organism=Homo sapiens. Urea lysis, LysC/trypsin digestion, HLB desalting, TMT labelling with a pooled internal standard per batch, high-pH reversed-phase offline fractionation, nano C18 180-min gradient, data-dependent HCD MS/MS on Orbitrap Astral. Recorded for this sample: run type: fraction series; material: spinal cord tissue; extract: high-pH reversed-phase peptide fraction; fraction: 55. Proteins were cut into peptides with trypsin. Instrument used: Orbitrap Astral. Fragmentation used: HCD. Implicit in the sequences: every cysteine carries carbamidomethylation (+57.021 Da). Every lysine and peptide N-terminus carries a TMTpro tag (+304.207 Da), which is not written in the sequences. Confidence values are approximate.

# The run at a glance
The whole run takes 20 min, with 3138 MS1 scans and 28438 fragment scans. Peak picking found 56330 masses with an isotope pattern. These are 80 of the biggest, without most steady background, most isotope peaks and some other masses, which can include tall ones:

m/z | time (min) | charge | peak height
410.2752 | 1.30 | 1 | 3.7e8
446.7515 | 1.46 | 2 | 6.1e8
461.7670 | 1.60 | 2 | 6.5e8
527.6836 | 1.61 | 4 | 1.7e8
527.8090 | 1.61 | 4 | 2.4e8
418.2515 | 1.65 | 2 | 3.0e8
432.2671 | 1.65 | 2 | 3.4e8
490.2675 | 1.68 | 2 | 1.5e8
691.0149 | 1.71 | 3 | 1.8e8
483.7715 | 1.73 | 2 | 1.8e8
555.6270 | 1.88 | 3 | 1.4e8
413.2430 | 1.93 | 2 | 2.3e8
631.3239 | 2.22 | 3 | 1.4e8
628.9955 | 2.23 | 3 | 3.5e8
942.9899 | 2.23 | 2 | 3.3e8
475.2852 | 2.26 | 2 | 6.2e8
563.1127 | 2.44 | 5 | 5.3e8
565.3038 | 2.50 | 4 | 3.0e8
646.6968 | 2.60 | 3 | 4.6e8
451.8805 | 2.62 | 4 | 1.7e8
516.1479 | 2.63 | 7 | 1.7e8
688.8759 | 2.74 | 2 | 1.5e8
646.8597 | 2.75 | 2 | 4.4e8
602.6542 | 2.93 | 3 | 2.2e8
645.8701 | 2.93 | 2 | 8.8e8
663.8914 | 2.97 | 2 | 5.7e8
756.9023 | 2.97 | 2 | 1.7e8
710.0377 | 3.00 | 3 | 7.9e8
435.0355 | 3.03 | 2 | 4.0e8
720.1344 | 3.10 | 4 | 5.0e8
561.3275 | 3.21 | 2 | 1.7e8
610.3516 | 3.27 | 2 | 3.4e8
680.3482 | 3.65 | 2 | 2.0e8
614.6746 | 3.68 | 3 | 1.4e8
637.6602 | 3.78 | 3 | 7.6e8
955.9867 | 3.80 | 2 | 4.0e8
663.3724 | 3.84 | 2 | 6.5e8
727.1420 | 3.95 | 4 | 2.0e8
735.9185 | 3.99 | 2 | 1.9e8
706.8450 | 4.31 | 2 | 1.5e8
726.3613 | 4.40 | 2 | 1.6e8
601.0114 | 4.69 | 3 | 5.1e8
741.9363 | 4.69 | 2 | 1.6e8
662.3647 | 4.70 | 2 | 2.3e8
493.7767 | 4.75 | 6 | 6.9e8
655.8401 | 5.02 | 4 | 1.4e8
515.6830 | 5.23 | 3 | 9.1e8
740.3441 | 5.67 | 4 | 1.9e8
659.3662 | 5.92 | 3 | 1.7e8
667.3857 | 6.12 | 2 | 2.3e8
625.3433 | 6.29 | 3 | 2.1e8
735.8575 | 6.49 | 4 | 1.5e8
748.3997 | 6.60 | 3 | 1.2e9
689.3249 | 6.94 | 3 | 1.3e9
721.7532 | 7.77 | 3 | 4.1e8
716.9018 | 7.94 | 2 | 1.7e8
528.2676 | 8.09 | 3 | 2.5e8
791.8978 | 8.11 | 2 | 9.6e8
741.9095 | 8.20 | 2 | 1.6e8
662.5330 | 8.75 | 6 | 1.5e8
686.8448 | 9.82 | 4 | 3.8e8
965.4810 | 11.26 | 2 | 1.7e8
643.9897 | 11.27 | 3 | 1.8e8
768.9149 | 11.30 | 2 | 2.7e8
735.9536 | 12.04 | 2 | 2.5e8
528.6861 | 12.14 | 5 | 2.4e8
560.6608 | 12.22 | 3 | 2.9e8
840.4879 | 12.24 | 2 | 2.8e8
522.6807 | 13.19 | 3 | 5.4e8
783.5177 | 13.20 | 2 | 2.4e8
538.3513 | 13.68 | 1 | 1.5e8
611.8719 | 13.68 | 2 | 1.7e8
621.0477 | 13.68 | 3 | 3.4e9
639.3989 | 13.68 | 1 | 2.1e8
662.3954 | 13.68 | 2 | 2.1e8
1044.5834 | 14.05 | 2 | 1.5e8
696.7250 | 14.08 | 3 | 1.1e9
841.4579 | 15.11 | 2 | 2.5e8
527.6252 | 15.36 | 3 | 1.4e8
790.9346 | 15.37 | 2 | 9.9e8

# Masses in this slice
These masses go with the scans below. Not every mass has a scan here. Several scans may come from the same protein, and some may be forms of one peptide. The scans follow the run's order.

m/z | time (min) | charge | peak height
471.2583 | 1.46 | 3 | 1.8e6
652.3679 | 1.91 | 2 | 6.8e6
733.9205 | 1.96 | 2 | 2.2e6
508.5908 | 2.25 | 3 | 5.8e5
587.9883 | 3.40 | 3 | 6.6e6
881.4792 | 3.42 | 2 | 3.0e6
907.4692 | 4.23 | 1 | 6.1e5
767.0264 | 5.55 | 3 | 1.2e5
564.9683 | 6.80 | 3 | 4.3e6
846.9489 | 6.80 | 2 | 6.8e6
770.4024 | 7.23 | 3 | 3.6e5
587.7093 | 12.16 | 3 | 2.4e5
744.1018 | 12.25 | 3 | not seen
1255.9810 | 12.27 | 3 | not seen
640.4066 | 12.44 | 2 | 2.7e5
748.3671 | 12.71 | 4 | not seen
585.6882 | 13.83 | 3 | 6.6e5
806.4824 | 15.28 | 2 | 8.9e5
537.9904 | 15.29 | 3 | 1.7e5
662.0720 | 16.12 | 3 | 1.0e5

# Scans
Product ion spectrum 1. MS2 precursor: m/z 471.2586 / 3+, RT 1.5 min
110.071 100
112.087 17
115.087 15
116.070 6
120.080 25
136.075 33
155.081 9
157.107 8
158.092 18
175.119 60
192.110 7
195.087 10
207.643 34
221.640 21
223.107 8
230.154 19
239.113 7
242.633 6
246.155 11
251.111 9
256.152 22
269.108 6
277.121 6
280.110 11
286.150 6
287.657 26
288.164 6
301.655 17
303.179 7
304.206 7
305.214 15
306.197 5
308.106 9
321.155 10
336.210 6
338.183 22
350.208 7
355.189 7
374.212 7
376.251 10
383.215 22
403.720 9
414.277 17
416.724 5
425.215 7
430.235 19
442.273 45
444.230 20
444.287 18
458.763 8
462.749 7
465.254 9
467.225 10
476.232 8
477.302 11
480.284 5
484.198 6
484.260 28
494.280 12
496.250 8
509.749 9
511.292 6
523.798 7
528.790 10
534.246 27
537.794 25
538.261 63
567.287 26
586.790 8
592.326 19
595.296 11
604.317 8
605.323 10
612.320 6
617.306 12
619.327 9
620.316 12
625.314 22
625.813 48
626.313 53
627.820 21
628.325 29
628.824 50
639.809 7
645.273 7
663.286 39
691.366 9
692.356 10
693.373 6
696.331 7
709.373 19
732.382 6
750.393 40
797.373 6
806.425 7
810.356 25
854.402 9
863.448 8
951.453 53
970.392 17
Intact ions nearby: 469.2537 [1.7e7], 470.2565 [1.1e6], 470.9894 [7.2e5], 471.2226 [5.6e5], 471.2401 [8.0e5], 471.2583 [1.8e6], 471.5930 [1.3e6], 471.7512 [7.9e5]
Best match: RPGTEAASYR
Certainty: 99%
Runners-up: none found
Peak assignments: {"imm(R-17)": 112.087, "imm(Y)": 136.075, "y1-18": 157.107, "y1-17": 158.092, "y1": 175.119, "tag ion": 305.214, "y2-17": 321.155, "y2": 338.183, "b4-17^2": 350.208, "y3": 425.215, "b6^2": 458.763, "prec-18^3": 465.254, "y9-18^2": 467.225, "y9^2": 476.232, "b7^2": 494.280, "y4": 496.250, "b8-18^2": 528.790, "b8^2": 537.794, "y5": 567.287, "b9^2": 619.327, "y6": 696.331, "y7": 797.373, "y8": 854.402, "y9": 951.453}

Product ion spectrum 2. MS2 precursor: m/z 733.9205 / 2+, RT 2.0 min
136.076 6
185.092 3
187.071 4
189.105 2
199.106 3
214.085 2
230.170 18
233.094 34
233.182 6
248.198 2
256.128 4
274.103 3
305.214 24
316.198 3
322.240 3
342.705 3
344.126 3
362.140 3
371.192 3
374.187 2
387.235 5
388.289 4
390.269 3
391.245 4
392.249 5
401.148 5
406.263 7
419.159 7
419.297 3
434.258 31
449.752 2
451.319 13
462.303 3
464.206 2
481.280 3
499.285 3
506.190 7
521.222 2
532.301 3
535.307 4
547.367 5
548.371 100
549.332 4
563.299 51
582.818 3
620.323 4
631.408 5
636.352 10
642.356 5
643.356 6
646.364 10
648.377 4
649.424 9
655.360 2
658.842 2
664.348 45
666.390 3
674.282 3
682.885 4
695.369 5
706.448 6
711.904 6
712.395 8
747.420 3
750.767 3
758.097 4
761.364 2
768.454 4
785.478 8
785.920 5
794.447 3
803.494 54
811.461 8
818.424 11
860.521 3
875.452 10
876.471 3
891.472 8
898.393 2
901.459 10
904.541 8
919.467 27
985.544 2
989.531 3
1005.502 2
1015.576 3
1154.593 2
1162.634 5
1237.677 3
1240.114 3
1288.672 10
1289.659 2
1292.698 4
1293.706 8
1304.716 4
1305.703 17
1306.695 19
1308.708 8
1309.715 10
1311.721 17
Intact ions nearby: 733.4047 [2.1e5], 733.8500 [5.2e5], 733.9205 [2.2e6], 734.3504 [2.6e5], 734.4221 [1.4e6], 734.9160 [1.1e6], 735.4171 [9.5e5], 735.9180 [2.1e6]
Best match: EETPGTPK
Certainty: 99%
Runners-up: none found
Peak assignments: {"internal TP": 199.106, "internal TPG": 256.128, "tag ion": 305.214, "a1": 406.263, "b1": 434.258, "y1": 451.319, "a2": 535.307, "y2": 548.371, "b2": 563.299, "y3-18": 631.408, "a3": 636.352, "y3": 649.424, "b3": 664.348, "y4": 706.448, "y5-18": 785.478, "y5": 803.494, "b5": 818.424, "a6": 891.472, "b6-18": 901.459, "y6": 904.541, "b6": 919.467, "y7-18": 1015.576}

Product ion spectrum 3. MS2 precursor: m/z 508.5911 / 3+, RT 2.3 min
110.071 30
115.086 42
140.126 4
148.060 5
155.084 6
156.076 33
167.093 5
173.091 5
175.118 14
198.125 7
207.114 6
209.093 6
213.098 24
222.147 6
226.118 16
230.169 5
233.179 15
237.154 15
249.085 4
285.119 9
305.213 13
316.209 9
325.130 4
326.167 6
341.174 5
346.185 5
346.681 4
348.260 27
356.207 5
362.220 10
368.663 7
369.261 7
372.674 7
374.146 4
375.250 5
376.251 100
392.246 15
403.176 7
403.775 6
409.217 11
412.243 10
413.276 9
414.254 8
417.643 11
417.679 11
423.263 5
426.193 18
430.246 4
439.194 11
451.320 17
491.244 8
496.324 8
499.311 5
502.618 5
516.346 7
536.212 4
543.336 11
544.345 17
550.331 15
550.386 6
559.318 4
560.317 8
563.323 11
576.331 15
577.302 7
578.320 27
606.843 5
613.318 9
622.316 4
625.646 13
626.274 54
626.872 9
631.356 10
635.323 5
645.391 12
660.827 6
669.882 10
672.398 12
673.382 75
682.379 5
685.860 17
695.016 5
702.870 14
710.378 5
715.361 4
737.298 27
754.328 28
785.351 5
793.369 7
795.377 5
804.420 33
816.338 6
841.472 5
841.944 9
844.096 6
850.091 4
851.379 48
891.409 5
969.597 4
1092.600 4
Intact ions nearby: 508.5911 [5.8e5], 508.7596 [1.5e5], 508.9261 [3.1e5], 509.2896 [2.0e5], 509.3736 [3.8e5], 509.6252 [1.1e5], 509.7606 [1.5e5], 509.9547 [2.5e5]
Best match: APAEPQGCSFR
Certainty: 99%
Runners-up: none found
Peak assignments: {"y1": 175.118, "tag ion": 305.213, "a1": 348.260, "y6-18^2": 368.663, "b1": 376.251, "y3": 409.217, "y7-17^2": 417.679, "y7^2": 426.193, "a3": 516.346, "b3": 544.345, "y5": 626.274, "a4": 645.391, "b4": 673.382, "y6-17": 737.298, "y6": 754.328, "y7": 851.379}

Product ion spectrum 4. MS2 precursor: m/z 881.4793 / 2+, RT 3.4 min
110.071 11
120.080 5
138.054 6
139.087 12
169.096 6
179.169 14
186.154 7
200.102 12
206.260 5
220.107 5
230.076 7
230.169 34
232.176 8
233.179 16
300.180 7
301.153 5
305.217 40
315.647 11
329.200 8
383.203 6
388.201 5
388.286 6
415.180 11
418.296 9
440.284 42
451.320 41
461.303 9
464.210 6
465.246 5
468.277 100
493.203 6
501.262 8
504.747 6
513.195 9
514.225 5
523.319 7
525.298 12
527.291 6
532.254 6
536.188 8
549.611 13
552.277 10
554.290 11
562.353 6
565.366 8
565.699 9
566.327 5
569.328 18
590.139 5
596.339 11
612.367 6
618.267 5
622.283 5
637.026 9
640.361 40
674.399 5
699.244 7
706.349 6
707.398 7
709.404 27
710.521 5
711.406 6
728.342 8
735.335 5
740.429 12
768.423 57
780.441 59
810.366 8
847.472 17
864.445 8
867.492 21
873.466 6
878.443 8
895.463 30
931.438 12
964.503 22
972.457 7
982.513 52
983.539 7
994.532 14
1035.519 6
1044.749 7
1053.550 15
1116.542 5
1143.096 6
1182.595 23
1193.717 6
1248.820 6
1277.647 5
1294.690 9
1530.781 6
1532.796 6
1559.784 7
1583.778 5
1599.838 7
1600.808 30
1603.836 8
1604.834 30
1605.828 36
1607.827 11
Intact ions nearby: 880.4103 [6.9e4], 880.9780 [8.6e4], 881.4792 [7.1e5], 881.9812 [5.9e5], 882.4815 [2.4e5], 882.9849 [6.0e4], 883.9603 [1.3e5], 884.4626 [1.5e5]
Best match: YTAQVDAEEK
Certainty: 99%
Runners-up: none found
Peak assignments: {"internal AQ": 200.102, "internal TAQ": 301.153, "tag ion": 305.217, "internal VDAE": 415.180, "a1": 440.284, "y1": 451.320, "b1": 468.277, "y2-18": 562.353, "b2": 569.328, "a3": 612.367, "b3": 640.361, "y3": 709.404, "a4": 740.429, "b4": 768.423, "y4": 780.441, "b5": 867.492, "y5-17": 878.443, "y5": 895.463, "b6-18": 964.503, "b6": 982.513, "y6": 994.532, "b7": 1053.550, "b8": 1182.595, "y9-17": 1277.647, "y9": 1294.690}

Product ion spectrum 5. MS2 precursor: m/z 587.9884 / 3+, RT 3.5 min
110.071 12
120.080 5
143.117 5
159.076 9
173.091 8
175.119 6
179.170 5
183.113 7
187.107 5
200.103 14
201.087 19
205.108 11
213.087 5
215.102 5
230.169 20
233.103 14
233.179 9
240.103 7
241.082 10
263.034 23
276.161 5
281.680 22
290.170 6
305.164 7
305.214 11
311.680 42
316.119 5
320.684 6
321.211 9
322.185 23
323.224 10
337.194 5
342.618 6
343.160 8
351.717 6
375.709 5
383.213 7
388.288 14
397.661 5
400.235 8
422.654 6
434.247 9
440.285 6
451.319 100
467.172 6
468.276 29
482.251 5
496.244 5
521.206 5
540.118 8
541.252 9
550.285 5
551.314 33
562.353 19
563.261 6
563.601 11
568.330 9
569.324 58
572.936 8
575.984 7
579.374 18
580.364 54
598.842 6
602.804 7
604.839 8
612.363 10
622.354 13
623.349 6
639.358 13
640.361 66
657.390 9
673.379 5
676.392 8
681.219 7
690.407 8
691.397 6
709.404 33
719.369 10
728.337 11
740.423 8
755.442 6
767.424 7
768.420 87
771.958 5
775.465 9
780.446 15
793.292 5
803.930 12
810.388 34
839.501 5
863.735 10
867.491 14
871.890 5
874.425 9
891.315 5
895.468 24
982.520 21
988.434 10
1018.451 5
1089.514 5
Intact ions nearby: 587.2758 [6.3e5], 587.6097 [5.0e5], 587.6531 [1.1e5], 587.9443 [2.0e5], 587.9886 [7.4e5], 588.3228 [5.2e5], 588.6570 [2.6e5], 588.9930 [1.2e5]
Same neutral mass as scan 4, in a different charge state and at about the same time. Shared peaks include scan 4's b3, b4, b5, b6, y1, y3, y4 and y5.
Best match: YTAQVDAEEK
Certainty: 99%
Runners-up: none found
Peak assignments: {"internal TA": 173.091, "internal VD-28": 187.107, "internal AQ": 200.103, "internal AE": 201.087, "internal VD": 215.102, "y2-18^2": 281.680, "tag ion": 305.214, "internal QVD": 343.160, "a1": 440.285, "y1": 451.319, "b1": 468.276, "b2-18": 551.314, "y2-18": 562.353, "b2": 569.324, "y2": 580.364, "a3": 612.363, "b3-18": 622.354, "b3": 640.361, "y3-18": 691.397, "y3": 709.404, "a4": 740.423, "b4": 768.420, "y4": 780.446, "b5": 867.491, "y5": 895.468, "b6": 982.520}

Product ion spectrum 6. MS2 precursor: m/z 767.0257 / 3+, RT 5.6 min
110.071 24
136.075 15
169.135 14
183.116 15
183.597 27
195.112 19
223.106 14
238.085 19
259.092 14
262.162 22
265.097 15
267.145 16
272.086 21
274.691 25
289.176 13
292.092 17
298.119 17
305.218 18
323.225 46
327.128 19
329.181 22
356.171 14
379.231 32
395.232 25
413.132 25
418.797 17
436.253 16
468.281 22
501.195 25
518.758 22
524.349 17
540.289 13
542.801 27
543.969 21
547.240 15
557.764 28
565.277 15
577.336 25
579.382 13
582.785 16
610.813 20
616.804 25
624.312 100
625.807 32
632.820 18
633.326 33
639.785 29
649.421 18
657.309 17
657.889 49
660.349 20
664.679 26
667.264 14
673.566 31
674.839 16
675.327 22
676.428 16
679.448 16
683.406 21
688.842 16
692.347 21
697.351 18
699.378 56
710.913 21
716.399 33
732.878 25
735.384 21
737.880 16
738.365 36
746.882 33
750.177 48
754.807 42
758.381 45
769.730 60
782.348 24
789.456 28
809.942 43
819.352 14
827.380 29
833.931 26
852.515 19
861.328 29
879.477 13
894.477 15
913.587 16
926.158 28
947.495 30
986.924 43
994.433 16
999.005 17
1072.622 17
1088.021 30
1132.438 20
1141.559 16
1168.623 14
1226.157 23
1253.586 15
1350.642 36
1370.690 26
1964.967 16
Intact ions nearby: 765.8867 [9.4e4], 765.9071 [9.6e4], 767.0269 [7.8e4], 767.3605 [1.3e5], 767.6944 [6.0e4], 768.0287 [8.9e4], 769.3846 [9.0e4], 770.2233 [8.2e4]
Best match: YHALCSQTQVMEVGNEE
Certainty: 99%
Runners-up: none found
Peak assignments: {"imm(H)": 110.071, "imm(Y)": 136.075, "y2-18": 259.092, "b4^2": 395.232, "b1": 468.281, "b6^2": 518.758, "y5": 547.240, "a2": 577.336, "b7^2": 582.785, "b8-18^2": 624.312, "b8^2": 633.326, "b9-17^2": 688.842, "b9^2": 697.351, "b10-18^2": 737.880, "b10-17^2": 738.365, "b10^2": 746.882, "b4": 789.456}

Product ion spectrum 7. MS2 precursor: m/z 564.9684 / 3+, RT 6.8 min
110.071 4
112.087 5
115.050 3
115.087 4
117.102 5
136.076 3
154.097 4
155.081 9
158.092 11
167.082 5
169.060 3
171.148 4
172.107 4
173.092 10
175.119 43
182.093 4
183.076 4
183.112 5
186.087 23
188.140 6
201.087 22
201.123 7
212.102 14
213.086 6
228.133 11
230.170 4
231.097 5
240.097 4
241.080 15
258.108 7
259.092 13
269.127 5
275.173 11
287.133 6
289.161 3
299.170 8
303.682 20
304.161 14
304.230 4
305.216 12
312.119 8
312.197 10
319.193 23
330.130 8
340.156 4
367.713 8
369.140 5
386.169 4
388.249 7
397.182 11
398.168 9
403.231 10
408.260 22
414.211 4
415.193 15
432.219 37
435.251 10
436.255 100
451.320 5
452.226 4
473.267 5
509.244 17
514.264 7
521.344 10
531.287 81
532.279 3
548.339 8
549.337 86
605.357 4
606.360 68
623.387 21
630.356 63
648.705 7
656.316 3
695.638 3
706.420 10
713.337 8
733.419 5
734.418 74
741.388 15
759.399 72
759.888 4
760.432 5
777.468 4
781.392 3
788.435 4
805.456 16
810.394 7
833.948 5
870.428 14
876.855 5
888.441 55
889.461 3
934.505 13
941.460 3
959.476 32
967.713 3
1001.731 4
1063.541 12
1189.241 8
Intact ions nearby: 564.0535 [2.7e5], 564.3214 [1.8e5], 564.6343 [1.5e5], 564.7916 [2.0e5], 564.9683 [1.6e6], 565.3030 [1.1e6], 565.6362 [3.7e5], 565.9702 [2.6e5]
Best match: MLGQAEEVVQER
Certainty: 99%
Runners-up: none found
Peak assignments: {"imm(R-17)": 112.087, "y1-17": 158.092, "internal AE-28": 173.092, "y1": 175.119, "internal AE-18": 183.076, "internal GQ": 186.087, "internal AE": 201.087, "internal VQ": 228.133, "internal EE-28": 231.097, "internal QE-18": 240.097, "internal EE-18": 241.080, "internal QE": 258.108, "internal EE": 259.092, "y2-17": 287.133, "internal LGQ": 299.170, "y2": 304.161, "tag ion": 305.216, "internal AEE-18": 312.119, "internal AEE": 330.130, "internal GQAE": 386.169, "a1": 408.260, "y3-18": 414.211, "y3-17": 415.193, "y3": 432.219, "b1": 436.255, "y4-17": 514.264, "a2": 521.344, "y4": 531.287, "b2": 549.337, "b3": 606.360, "y5": 630.356, "a4": 706.420, "b4": 734.418, "y6-18": 741.388, "y6": 759.399, "b5-17": 788.435, "b5": 805.456, "y7-18": 870.428, "y7": 888.441, "b6": 934.505, "y8-18": 941.460, "y8": 959.476, "b7": 1063.541}

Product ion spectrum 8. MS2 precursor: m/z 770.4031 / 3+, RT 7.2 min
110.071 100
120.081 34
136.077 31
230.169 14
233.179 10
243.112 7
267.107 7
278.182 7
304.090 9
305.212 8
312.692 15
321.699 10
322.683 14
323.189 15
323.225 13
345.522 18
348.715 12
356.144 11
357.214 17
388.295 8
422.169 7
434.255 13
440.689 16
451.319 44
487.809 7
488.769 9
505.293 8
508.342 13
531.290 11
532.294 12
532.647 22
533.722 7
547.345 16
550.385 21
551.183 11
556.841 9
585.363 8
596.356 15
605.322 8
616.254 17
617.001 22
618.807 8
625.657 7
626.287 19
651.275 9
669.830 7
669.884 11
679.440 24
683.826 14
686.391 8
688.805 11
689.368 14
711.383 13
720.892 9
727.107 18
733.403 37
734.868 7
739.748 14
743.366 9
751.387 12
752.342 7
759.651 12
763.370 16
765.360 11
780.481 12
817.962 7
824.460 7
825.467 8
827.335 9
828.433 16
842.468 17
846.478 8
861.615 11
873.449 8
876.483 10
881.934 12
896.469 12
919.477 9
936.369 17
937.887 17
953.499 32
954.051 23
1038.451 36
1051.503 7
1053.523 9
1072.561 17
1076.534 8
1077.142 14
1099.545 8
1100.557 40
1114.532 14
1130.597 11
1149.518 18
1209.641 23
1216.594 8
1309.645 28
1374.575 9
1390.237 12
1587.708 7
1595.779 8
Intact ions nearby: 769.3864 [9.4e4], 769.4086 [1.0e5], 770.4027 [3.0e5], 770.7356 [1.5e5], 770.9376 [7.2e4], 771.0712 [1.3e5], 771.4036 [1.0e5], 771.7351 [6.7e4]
Best match: ELGEYGFHEYTEVK
Certainty: 99%
Runners-up: none found
Peak assignments: {"imm(H)": 110.071, "imm(F)": 120.081, "imm(Y)": 136.077, "tag ion": 305.212, "b1": 434.255, "y1": 451.319, "b2": 547.345, "y2": 550.385, "y7^2": 605.322, "y3": 679.440, "b9^2": 683.826, "b4": 733.403, "b10^2": 765.360, "y4": 780.481, "y12^2": 881.934, "b5": 896.469, "b6": 953.499, "a7": 1072.561, "b7": 1100.557, "y7": 1209.641}

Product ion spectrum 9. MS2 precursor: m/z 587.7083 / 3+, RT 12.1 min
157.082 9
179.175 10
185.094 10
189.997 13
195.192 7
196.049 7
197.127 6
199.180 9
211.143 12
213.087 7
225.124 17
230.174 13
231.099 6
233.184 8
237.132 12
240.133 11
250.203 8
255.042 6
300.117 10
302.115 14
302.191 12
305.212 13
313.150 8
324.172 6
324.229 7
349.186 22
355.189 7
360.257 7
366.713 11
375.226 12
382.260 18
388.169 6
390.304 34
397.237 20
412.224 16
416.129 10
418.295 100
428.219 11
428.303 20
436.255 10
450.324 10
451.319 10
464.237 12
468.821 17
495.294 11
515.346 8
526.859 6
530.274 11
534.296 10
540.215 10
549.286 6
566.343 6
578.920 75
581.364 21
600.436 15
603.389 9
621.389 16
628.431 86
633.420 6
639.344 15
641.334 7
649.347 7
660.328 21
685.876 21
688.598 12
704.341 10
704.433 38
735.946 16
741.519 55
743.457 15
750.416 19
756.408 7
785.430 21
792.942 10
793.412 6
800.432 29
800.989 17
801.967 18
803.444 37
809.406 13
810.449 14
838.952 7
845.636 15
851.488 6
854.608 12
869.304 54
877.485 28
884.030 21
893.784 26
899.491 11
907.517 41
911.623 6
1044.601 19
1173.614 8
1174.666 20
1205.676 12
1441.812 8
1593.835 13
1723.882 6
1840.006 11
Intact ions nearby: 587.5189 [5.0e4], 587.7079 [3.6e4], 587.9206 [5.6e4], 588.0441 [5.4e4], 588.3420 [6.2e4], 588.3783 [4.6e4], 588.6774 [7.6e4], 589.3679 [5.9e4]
Best match: IPLLIGGATT(-18.01)SK
Certainty: 50%
Runners-up: IPLLIGGATTS(-18.01)K, 35%
Peak assignments (top candidate): {"y3-18^2": 302.191, "tag ion": 305.212, "internal GATT(-18.01)": 313.150, "internal PLL": 324.229, "a1": 390.304, "y5^2": 397.237, "b1": 418.295, "y1": 451.319, "b2": 515.346, "a3": 600.436, "y3-18": 603.389, "y3": 621.389, "b3": 628.431, "y4-18": 704.433, "b4": 741.519, "b5": 854.608, "y7": 907.517, "b6": 911.623}

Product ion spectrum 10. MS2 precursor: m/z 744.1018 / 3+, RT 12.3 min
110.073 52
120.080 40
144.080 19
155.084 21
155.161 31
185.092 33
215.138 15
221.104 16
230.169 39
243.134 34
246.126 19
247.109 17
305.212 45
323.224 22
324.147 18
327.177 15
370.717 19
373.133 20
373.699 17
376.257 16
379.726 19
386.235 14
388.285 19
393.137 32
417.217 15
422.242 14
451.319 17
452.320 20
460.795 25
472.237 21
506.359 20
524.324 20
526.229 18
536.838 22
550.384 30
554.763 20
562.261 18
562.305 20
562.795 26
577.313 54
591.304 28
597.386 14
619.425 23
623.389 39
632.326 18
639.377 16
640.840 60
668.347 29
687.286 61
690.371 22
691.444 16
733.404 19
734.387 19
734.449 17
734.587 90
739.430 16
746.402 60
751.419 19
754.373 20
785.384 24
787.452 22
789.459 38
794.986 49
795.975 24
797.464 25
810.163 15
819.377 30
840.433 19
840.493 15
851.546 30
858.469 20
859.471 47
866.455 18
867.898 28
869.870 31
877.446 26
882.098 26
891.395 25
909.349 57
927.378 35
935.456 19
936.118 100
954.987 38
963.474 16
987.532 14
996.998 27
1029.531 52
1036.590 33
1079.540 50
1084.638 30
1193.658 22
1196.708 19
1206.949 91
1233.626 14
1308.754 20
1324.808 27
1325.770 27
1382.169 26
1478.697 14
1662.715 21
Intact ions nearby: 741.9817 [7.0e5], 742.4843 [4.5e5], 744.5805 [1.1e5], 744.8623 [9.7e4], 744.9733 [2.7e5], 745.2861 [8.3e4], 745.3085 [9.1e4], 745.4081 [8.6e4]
Best match: MYFIQHGVVSVLTK
Certainty: 90%
Runners-up: none found
Peak assignments: {"imm(H)": 110.073, "imm(F)": 120.080, "tag ion": 305.212, "y1": 451.319, "b6^2": 562.795, "b7^2": 591.304, "b8-17^2": 632.326, "b8^2": 640.840, "b9^2": 690.371, "y11-17^2": 734.449, "y5": 851.546, "b4": 859.471, "b5": 987.532}

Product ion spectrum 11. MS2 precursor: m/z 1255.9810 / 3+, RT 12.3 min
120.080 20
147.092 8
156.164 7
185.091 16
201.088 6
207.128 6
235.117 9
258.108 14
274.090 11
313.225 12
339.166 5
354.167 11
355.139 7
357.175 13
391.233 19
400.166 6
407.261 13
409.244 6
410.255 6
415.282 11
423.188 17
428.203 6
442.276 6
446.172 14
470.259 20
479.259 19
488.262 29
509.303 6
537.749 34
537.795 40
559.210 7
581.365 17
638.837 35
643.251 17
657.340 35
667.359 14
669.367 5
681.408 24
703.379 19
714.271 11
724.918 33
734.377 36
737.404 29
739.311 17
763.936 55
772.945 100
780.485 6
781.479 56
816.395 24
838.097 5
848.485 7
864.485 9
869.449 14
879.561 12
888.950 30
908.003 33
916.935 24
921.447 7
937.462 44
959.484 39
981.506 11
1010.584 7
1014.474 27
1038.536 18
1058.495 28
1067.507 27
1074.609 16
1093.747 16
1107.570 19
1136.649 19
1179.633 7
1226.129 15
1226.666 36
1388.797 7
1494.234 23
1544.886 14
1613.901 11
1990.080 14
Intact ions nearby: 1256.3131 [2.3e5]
Best match: HYELAGVAEGWEEGTEASPPTLQEVVTEK selected as M+1
Certainty: 90%
Runners-up: none found
Peak assignments: {"internal AEG": 258.108, "internal QEV-18": 339.166, "internal QEV": 357.175, "internal PPTL": 409.244, "b1": 442.276, "internal LQEV": 470.259, "b6-18^2": 479.259, "b6^2": 488.262, "b7^2": 537.795, "b10-18^2": 657.340, "y3": 681.408, "b3": 734.377, "y11-18^2": 763.936, "y11^2": 772.945, "y4": 780.485, "y5": 879.561, "y14-17^2": 908.003, "b14^2": 916.935, "b17-18^2": 1058.495, "b17^2": 1067.507, "b7": 1074.609, "y7": 1136.649, "y11": 1544.886, "y12-18": 1613.901, "y16": 1990.080}

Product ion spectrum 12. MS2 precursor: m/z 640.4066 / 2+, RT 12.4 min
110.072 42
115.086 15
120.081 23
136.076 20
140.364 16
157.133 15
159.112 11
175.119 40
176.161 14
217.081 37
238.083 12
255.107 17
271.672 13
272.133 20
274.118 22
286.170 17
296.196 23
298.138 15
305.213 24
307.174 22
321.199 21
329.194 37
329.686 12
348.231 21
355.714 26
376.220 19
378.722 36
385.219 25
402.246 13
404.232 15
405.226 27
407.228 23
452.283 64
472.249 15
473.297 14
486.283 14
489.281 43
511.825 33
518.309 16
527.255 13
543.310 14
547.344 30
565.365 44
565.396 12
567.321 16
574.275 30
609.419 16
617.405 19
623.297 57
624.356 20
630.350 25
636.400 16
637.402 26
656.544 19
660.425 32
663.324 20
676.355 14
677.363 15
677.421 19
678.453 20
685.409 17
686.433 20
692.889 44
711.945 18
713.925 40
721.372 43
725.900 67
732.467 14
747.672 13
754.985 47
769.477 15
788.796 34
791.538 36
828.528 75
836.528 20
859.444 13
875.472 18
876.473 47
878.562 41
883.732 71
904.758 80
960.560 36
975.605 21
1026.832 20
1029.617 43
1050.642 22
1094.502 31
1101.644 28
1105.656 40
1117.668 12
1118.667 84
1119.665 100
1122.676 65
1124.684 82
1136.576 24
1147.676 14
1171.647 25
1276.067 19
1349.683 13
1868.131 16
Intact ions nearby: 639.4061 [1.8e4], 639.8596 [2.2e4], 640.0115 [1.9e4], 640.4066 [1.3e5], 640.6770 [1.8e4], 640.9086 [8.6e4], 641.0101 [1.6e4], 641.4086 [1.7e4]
Best match: FLLLSINR
Certainty: 98%
Runners-up: none found
Peak assignments: {"imm(F)": 120.081, "y1": 175.119, "y2-17": 272.133, "tag ion": 305.213, "y3-17": 385.219, "y3": 402.246, "b1": 452.283, "y4-17": 472.249, "y4": 489.281, "b2": 565.365, "b3": 678.453, "b4": 791.538, "y7": 828.528, "b5": 878.562}

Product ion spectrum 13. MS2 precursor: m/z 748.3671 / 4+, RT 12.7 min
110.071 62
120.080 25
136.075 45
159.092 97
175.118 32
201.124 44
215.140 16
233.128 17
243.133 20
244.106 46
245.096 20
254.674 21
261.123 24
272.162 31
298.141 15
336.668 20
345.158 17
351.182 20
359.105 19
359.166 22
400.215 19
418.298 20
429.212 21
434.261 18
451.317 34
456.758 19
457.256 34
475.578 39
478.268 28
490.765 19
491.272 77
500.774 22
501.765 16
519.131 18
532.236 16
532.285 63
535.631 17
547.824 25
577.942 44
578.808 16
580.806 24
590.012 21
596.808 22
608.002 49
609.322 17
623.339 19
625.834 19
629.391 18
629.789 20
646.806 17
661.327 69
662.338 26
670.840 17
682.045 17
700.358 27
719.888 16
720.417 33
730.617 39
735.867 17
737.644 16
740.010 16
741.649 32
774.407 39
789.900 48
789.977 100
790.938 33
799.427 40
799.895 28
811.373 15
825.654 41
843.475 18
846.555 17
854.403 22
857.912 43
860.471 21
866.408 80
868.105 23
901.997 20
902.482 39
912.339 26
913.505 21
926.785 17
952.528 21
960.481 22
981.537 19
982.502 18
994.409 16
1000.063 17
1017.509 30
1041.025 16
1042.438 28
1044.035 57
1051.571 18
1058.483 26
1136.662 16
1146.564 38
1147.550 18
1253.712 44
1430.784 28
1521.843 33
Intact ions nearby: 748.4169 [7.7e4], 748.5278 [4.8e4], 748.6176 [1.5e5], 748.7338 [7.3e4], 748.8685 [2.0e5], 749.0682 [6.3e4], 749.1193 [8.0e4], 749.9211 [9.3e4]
Best match: EHEVLSLCSEQDIEGWLEGVNSR
Certainty: 99%
Runners-up: none found
Peak assignments: {"imm(H)": 110.071, "imm(W)": 159.092, "y1": 175.118, "y3-17": 359.166, "b4^2": 400.215, "internal WLE": 429.212, "b1": 434.261, "b5^2": 456.758, "y4-18": 457.256, "b6-18^2": 491.272, "y5": 532.285, "y6": 661.327, "b3": 700.358, "b10-18^2": 735.867, "y7": 774.407, "b4": 799.427, "b11-18^2": 799.895, "b12^2": 866.408, "y8": 960.481, "b6-18": 981.537, "y9": 1017.509, "y10": 1146.564}

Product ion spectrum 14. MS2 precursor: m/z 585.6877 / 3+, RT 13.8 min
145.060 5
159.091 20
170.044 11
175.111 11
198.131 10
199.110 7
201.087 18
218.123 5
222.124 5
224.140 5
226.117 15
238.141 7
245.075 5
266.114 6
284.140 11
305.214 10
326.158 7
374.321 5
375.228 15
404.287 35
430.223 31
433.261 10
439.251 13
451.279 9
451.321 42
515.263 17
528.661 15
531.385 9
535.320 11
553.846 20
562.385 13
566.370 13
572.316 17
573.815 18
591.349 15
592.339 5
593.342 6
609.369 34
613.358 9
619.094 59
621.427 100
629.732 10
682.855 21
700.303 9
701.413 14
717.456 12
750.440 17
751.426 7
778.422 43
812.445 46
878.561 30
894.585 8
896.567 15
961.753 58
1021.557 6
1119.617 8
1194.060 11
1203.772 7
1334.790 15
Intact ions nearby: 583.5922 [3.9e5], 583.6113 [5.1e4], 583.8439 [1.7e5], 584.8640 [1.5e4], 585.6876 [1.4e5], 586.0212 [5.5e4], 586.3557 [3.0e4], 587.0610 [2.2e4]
Best match: VMGWVSGLGLK
Certainty: 99%
Runners-up: none found
Peak assignments: {"imm(W)": 159.091, "tag ion": 305.214, "b1": 404.287, "y1": 451.321, "b2": 535.320, "b3": 592.339, "y3": 621.427, "b4": 778.422, "y6": 878.561, "b7": 1021.557}

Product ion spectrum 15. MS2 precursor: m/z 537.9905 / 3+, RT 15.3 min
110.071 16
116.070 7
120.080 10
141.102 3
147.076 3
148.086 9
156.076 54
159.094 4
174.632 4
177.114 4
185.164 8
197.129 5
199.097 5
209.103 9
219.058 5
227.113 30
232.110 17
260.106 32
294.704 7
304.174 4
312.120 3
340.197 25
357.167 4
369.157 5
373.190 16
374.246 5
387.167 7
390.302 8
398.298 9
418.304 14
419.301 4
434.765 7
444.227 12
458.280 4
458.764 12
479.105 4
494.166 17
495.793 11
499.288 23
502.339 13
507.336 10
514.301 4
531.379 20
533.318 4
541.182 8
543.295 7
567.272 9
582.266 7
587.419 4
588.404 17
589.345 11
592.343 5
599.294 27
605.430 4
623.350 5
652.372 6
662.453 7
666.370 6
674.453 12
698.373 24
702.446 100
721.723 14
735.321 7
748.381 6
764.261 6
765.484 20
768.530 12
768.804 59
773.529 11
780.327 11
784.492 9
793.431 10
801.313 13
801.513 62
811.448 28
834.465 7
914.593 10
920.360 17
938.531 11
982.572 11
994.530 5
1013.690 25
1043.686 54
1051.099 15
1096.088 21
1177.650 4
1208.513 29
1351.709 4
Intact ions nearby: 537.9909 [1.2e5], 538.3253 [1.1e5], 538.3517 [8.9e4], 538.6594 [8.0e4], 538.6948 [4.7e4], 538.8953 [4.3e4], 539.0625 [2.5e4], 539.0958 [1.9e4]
Best match: LLGNVLVCVLAH
Certainty: 99%
Runners-up: none found
Peak assignments: {"imm(H)": 110.071, "y1": 156.076, "y2-18": 209.103, "y2": 227.113, "y3": 340.197, "internal LVC": 373.190, "a1": 390.302, "internal CVLA": 444.227, "b2": 531.379, "b3": 588.404, "y5": 599.294, "a4": 674.453, "b4": 702.446, "b5-17": 784.492, "b5": 801.513, "y7": 811.448, "b6": 914.593, "y11-17": 1177.650}

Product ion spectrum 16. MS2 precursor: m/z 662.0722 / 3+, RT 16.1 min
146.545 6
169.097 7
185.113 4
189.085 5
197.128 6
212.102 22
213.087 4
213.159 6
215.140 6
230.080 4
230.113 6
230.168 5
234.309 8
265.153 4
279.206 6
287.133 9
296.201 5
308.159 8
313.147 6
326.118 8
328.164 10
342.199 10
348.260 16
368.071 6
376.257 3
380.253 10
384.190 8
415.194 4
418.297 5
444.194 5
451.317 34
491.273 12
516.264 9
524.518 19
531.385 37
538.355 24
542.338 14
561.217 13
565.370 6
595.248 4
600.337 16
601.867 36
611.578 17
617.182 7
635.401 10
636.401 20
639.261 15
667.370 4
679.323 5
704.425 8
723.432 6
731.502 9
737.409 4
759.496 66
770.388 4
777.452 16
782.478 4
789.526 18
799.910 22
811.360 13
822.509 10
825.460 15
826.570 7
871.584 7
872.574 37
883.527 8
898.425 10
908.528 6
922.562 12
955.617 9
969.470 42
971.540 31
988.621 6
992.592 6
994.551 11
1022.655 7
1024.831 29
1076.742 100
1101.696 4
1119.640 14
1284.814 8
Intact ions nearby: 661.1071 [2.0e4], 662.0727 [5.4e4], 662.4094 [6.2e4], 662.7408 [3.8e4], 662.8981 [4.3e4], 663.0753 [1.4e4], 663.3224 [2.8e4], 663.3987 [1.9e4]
Best match: LLVELTQTMLSK
Certainty: 99%
Runners-up: none found
Peak assignments: {"b1": 418.297, "y1": 451.317, "b2": 531.385, "y2": 538.355, "a4": 731.502, "b4": 759.496, "y4": 782.478, "b5": 872.574, "y5": 883.527, "b6-18": 955.617, "y6-17": 994.551, "b7": 1101.696}

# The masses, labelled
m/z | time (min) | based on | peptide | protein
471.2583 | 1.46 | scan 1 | RPGTEAASYR | CEP170B
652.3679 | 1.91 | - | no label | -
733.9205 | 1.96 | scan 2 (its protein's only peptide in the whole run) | EETPGTPK | SEC62 (rests on one peptide)
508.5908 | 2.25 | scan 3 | APAEPQGCSFR | CEP170B
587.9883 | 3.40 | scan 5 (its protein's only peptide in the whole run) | YTAQVDAEEK | ATP5PD (rests on one peptide)
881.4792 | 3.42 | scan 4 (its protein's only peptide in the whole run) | YTAQVDAEEK | ATP5PD (rests on one peptide)
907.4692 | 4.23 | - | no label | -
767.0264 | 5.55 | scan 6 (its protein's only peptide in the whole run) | YHALCSQTQVMEVGNEE | ACP6 (rests on one peptide)
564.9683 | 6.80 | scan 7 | MLGQAEEVVQER | TCP1
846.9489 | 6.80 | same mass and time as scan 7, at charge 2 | MLGQAEEVVQER | TCP1
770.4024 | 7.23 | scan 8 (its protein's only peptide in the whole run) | ELGEYGFHEYTEVK | ALDH1A1 (rests on one peptide)
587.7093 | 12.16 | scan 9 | IPLLIGGATT(-18.01)SK (site uncertain) | MTR
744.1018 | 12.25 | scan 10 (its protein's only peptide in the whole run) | MYFIQHGVVSVLTK | HCN2 (or a close relative) (rests on one peptide)
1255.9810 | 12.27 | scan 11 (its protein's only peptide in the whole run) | HYELAGVAEGWEEGTEASPPTLQEVVTEK selected as M+1 | HIP1 (rests on one peptide)
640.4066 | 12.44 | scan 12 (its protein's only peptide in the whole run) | FLLLSINR | ALG2 (rests on one peptide)
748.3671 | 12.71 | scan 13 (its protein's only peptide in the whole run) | EHEVLSLCSEQDIEGWLEGVNSR | SNX18 (rests on one peptide)
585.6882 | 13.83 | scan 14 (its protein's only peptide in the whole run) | VMGWVSGLGLK | PPFIA3 (rests on one peptide)
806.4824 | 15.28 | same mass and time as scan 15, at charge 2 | LLGNVLVCVLAH | HBB (or a close relative)
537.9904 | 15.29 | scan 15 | LLGNVLVCVLAH | HBB (or a close relative)
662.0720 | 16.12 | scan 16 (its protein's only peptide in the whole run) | LLVELTQTMLSK | EIF5B (rests on one peptide)

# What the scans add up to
- Scans 1 and 3: 2 peptides of Centrosomal protein of 170 kDa protein B (CEP170B, Q9Y4F5). These scans cover residues 154-163 and 210-220 of its 1589 residues.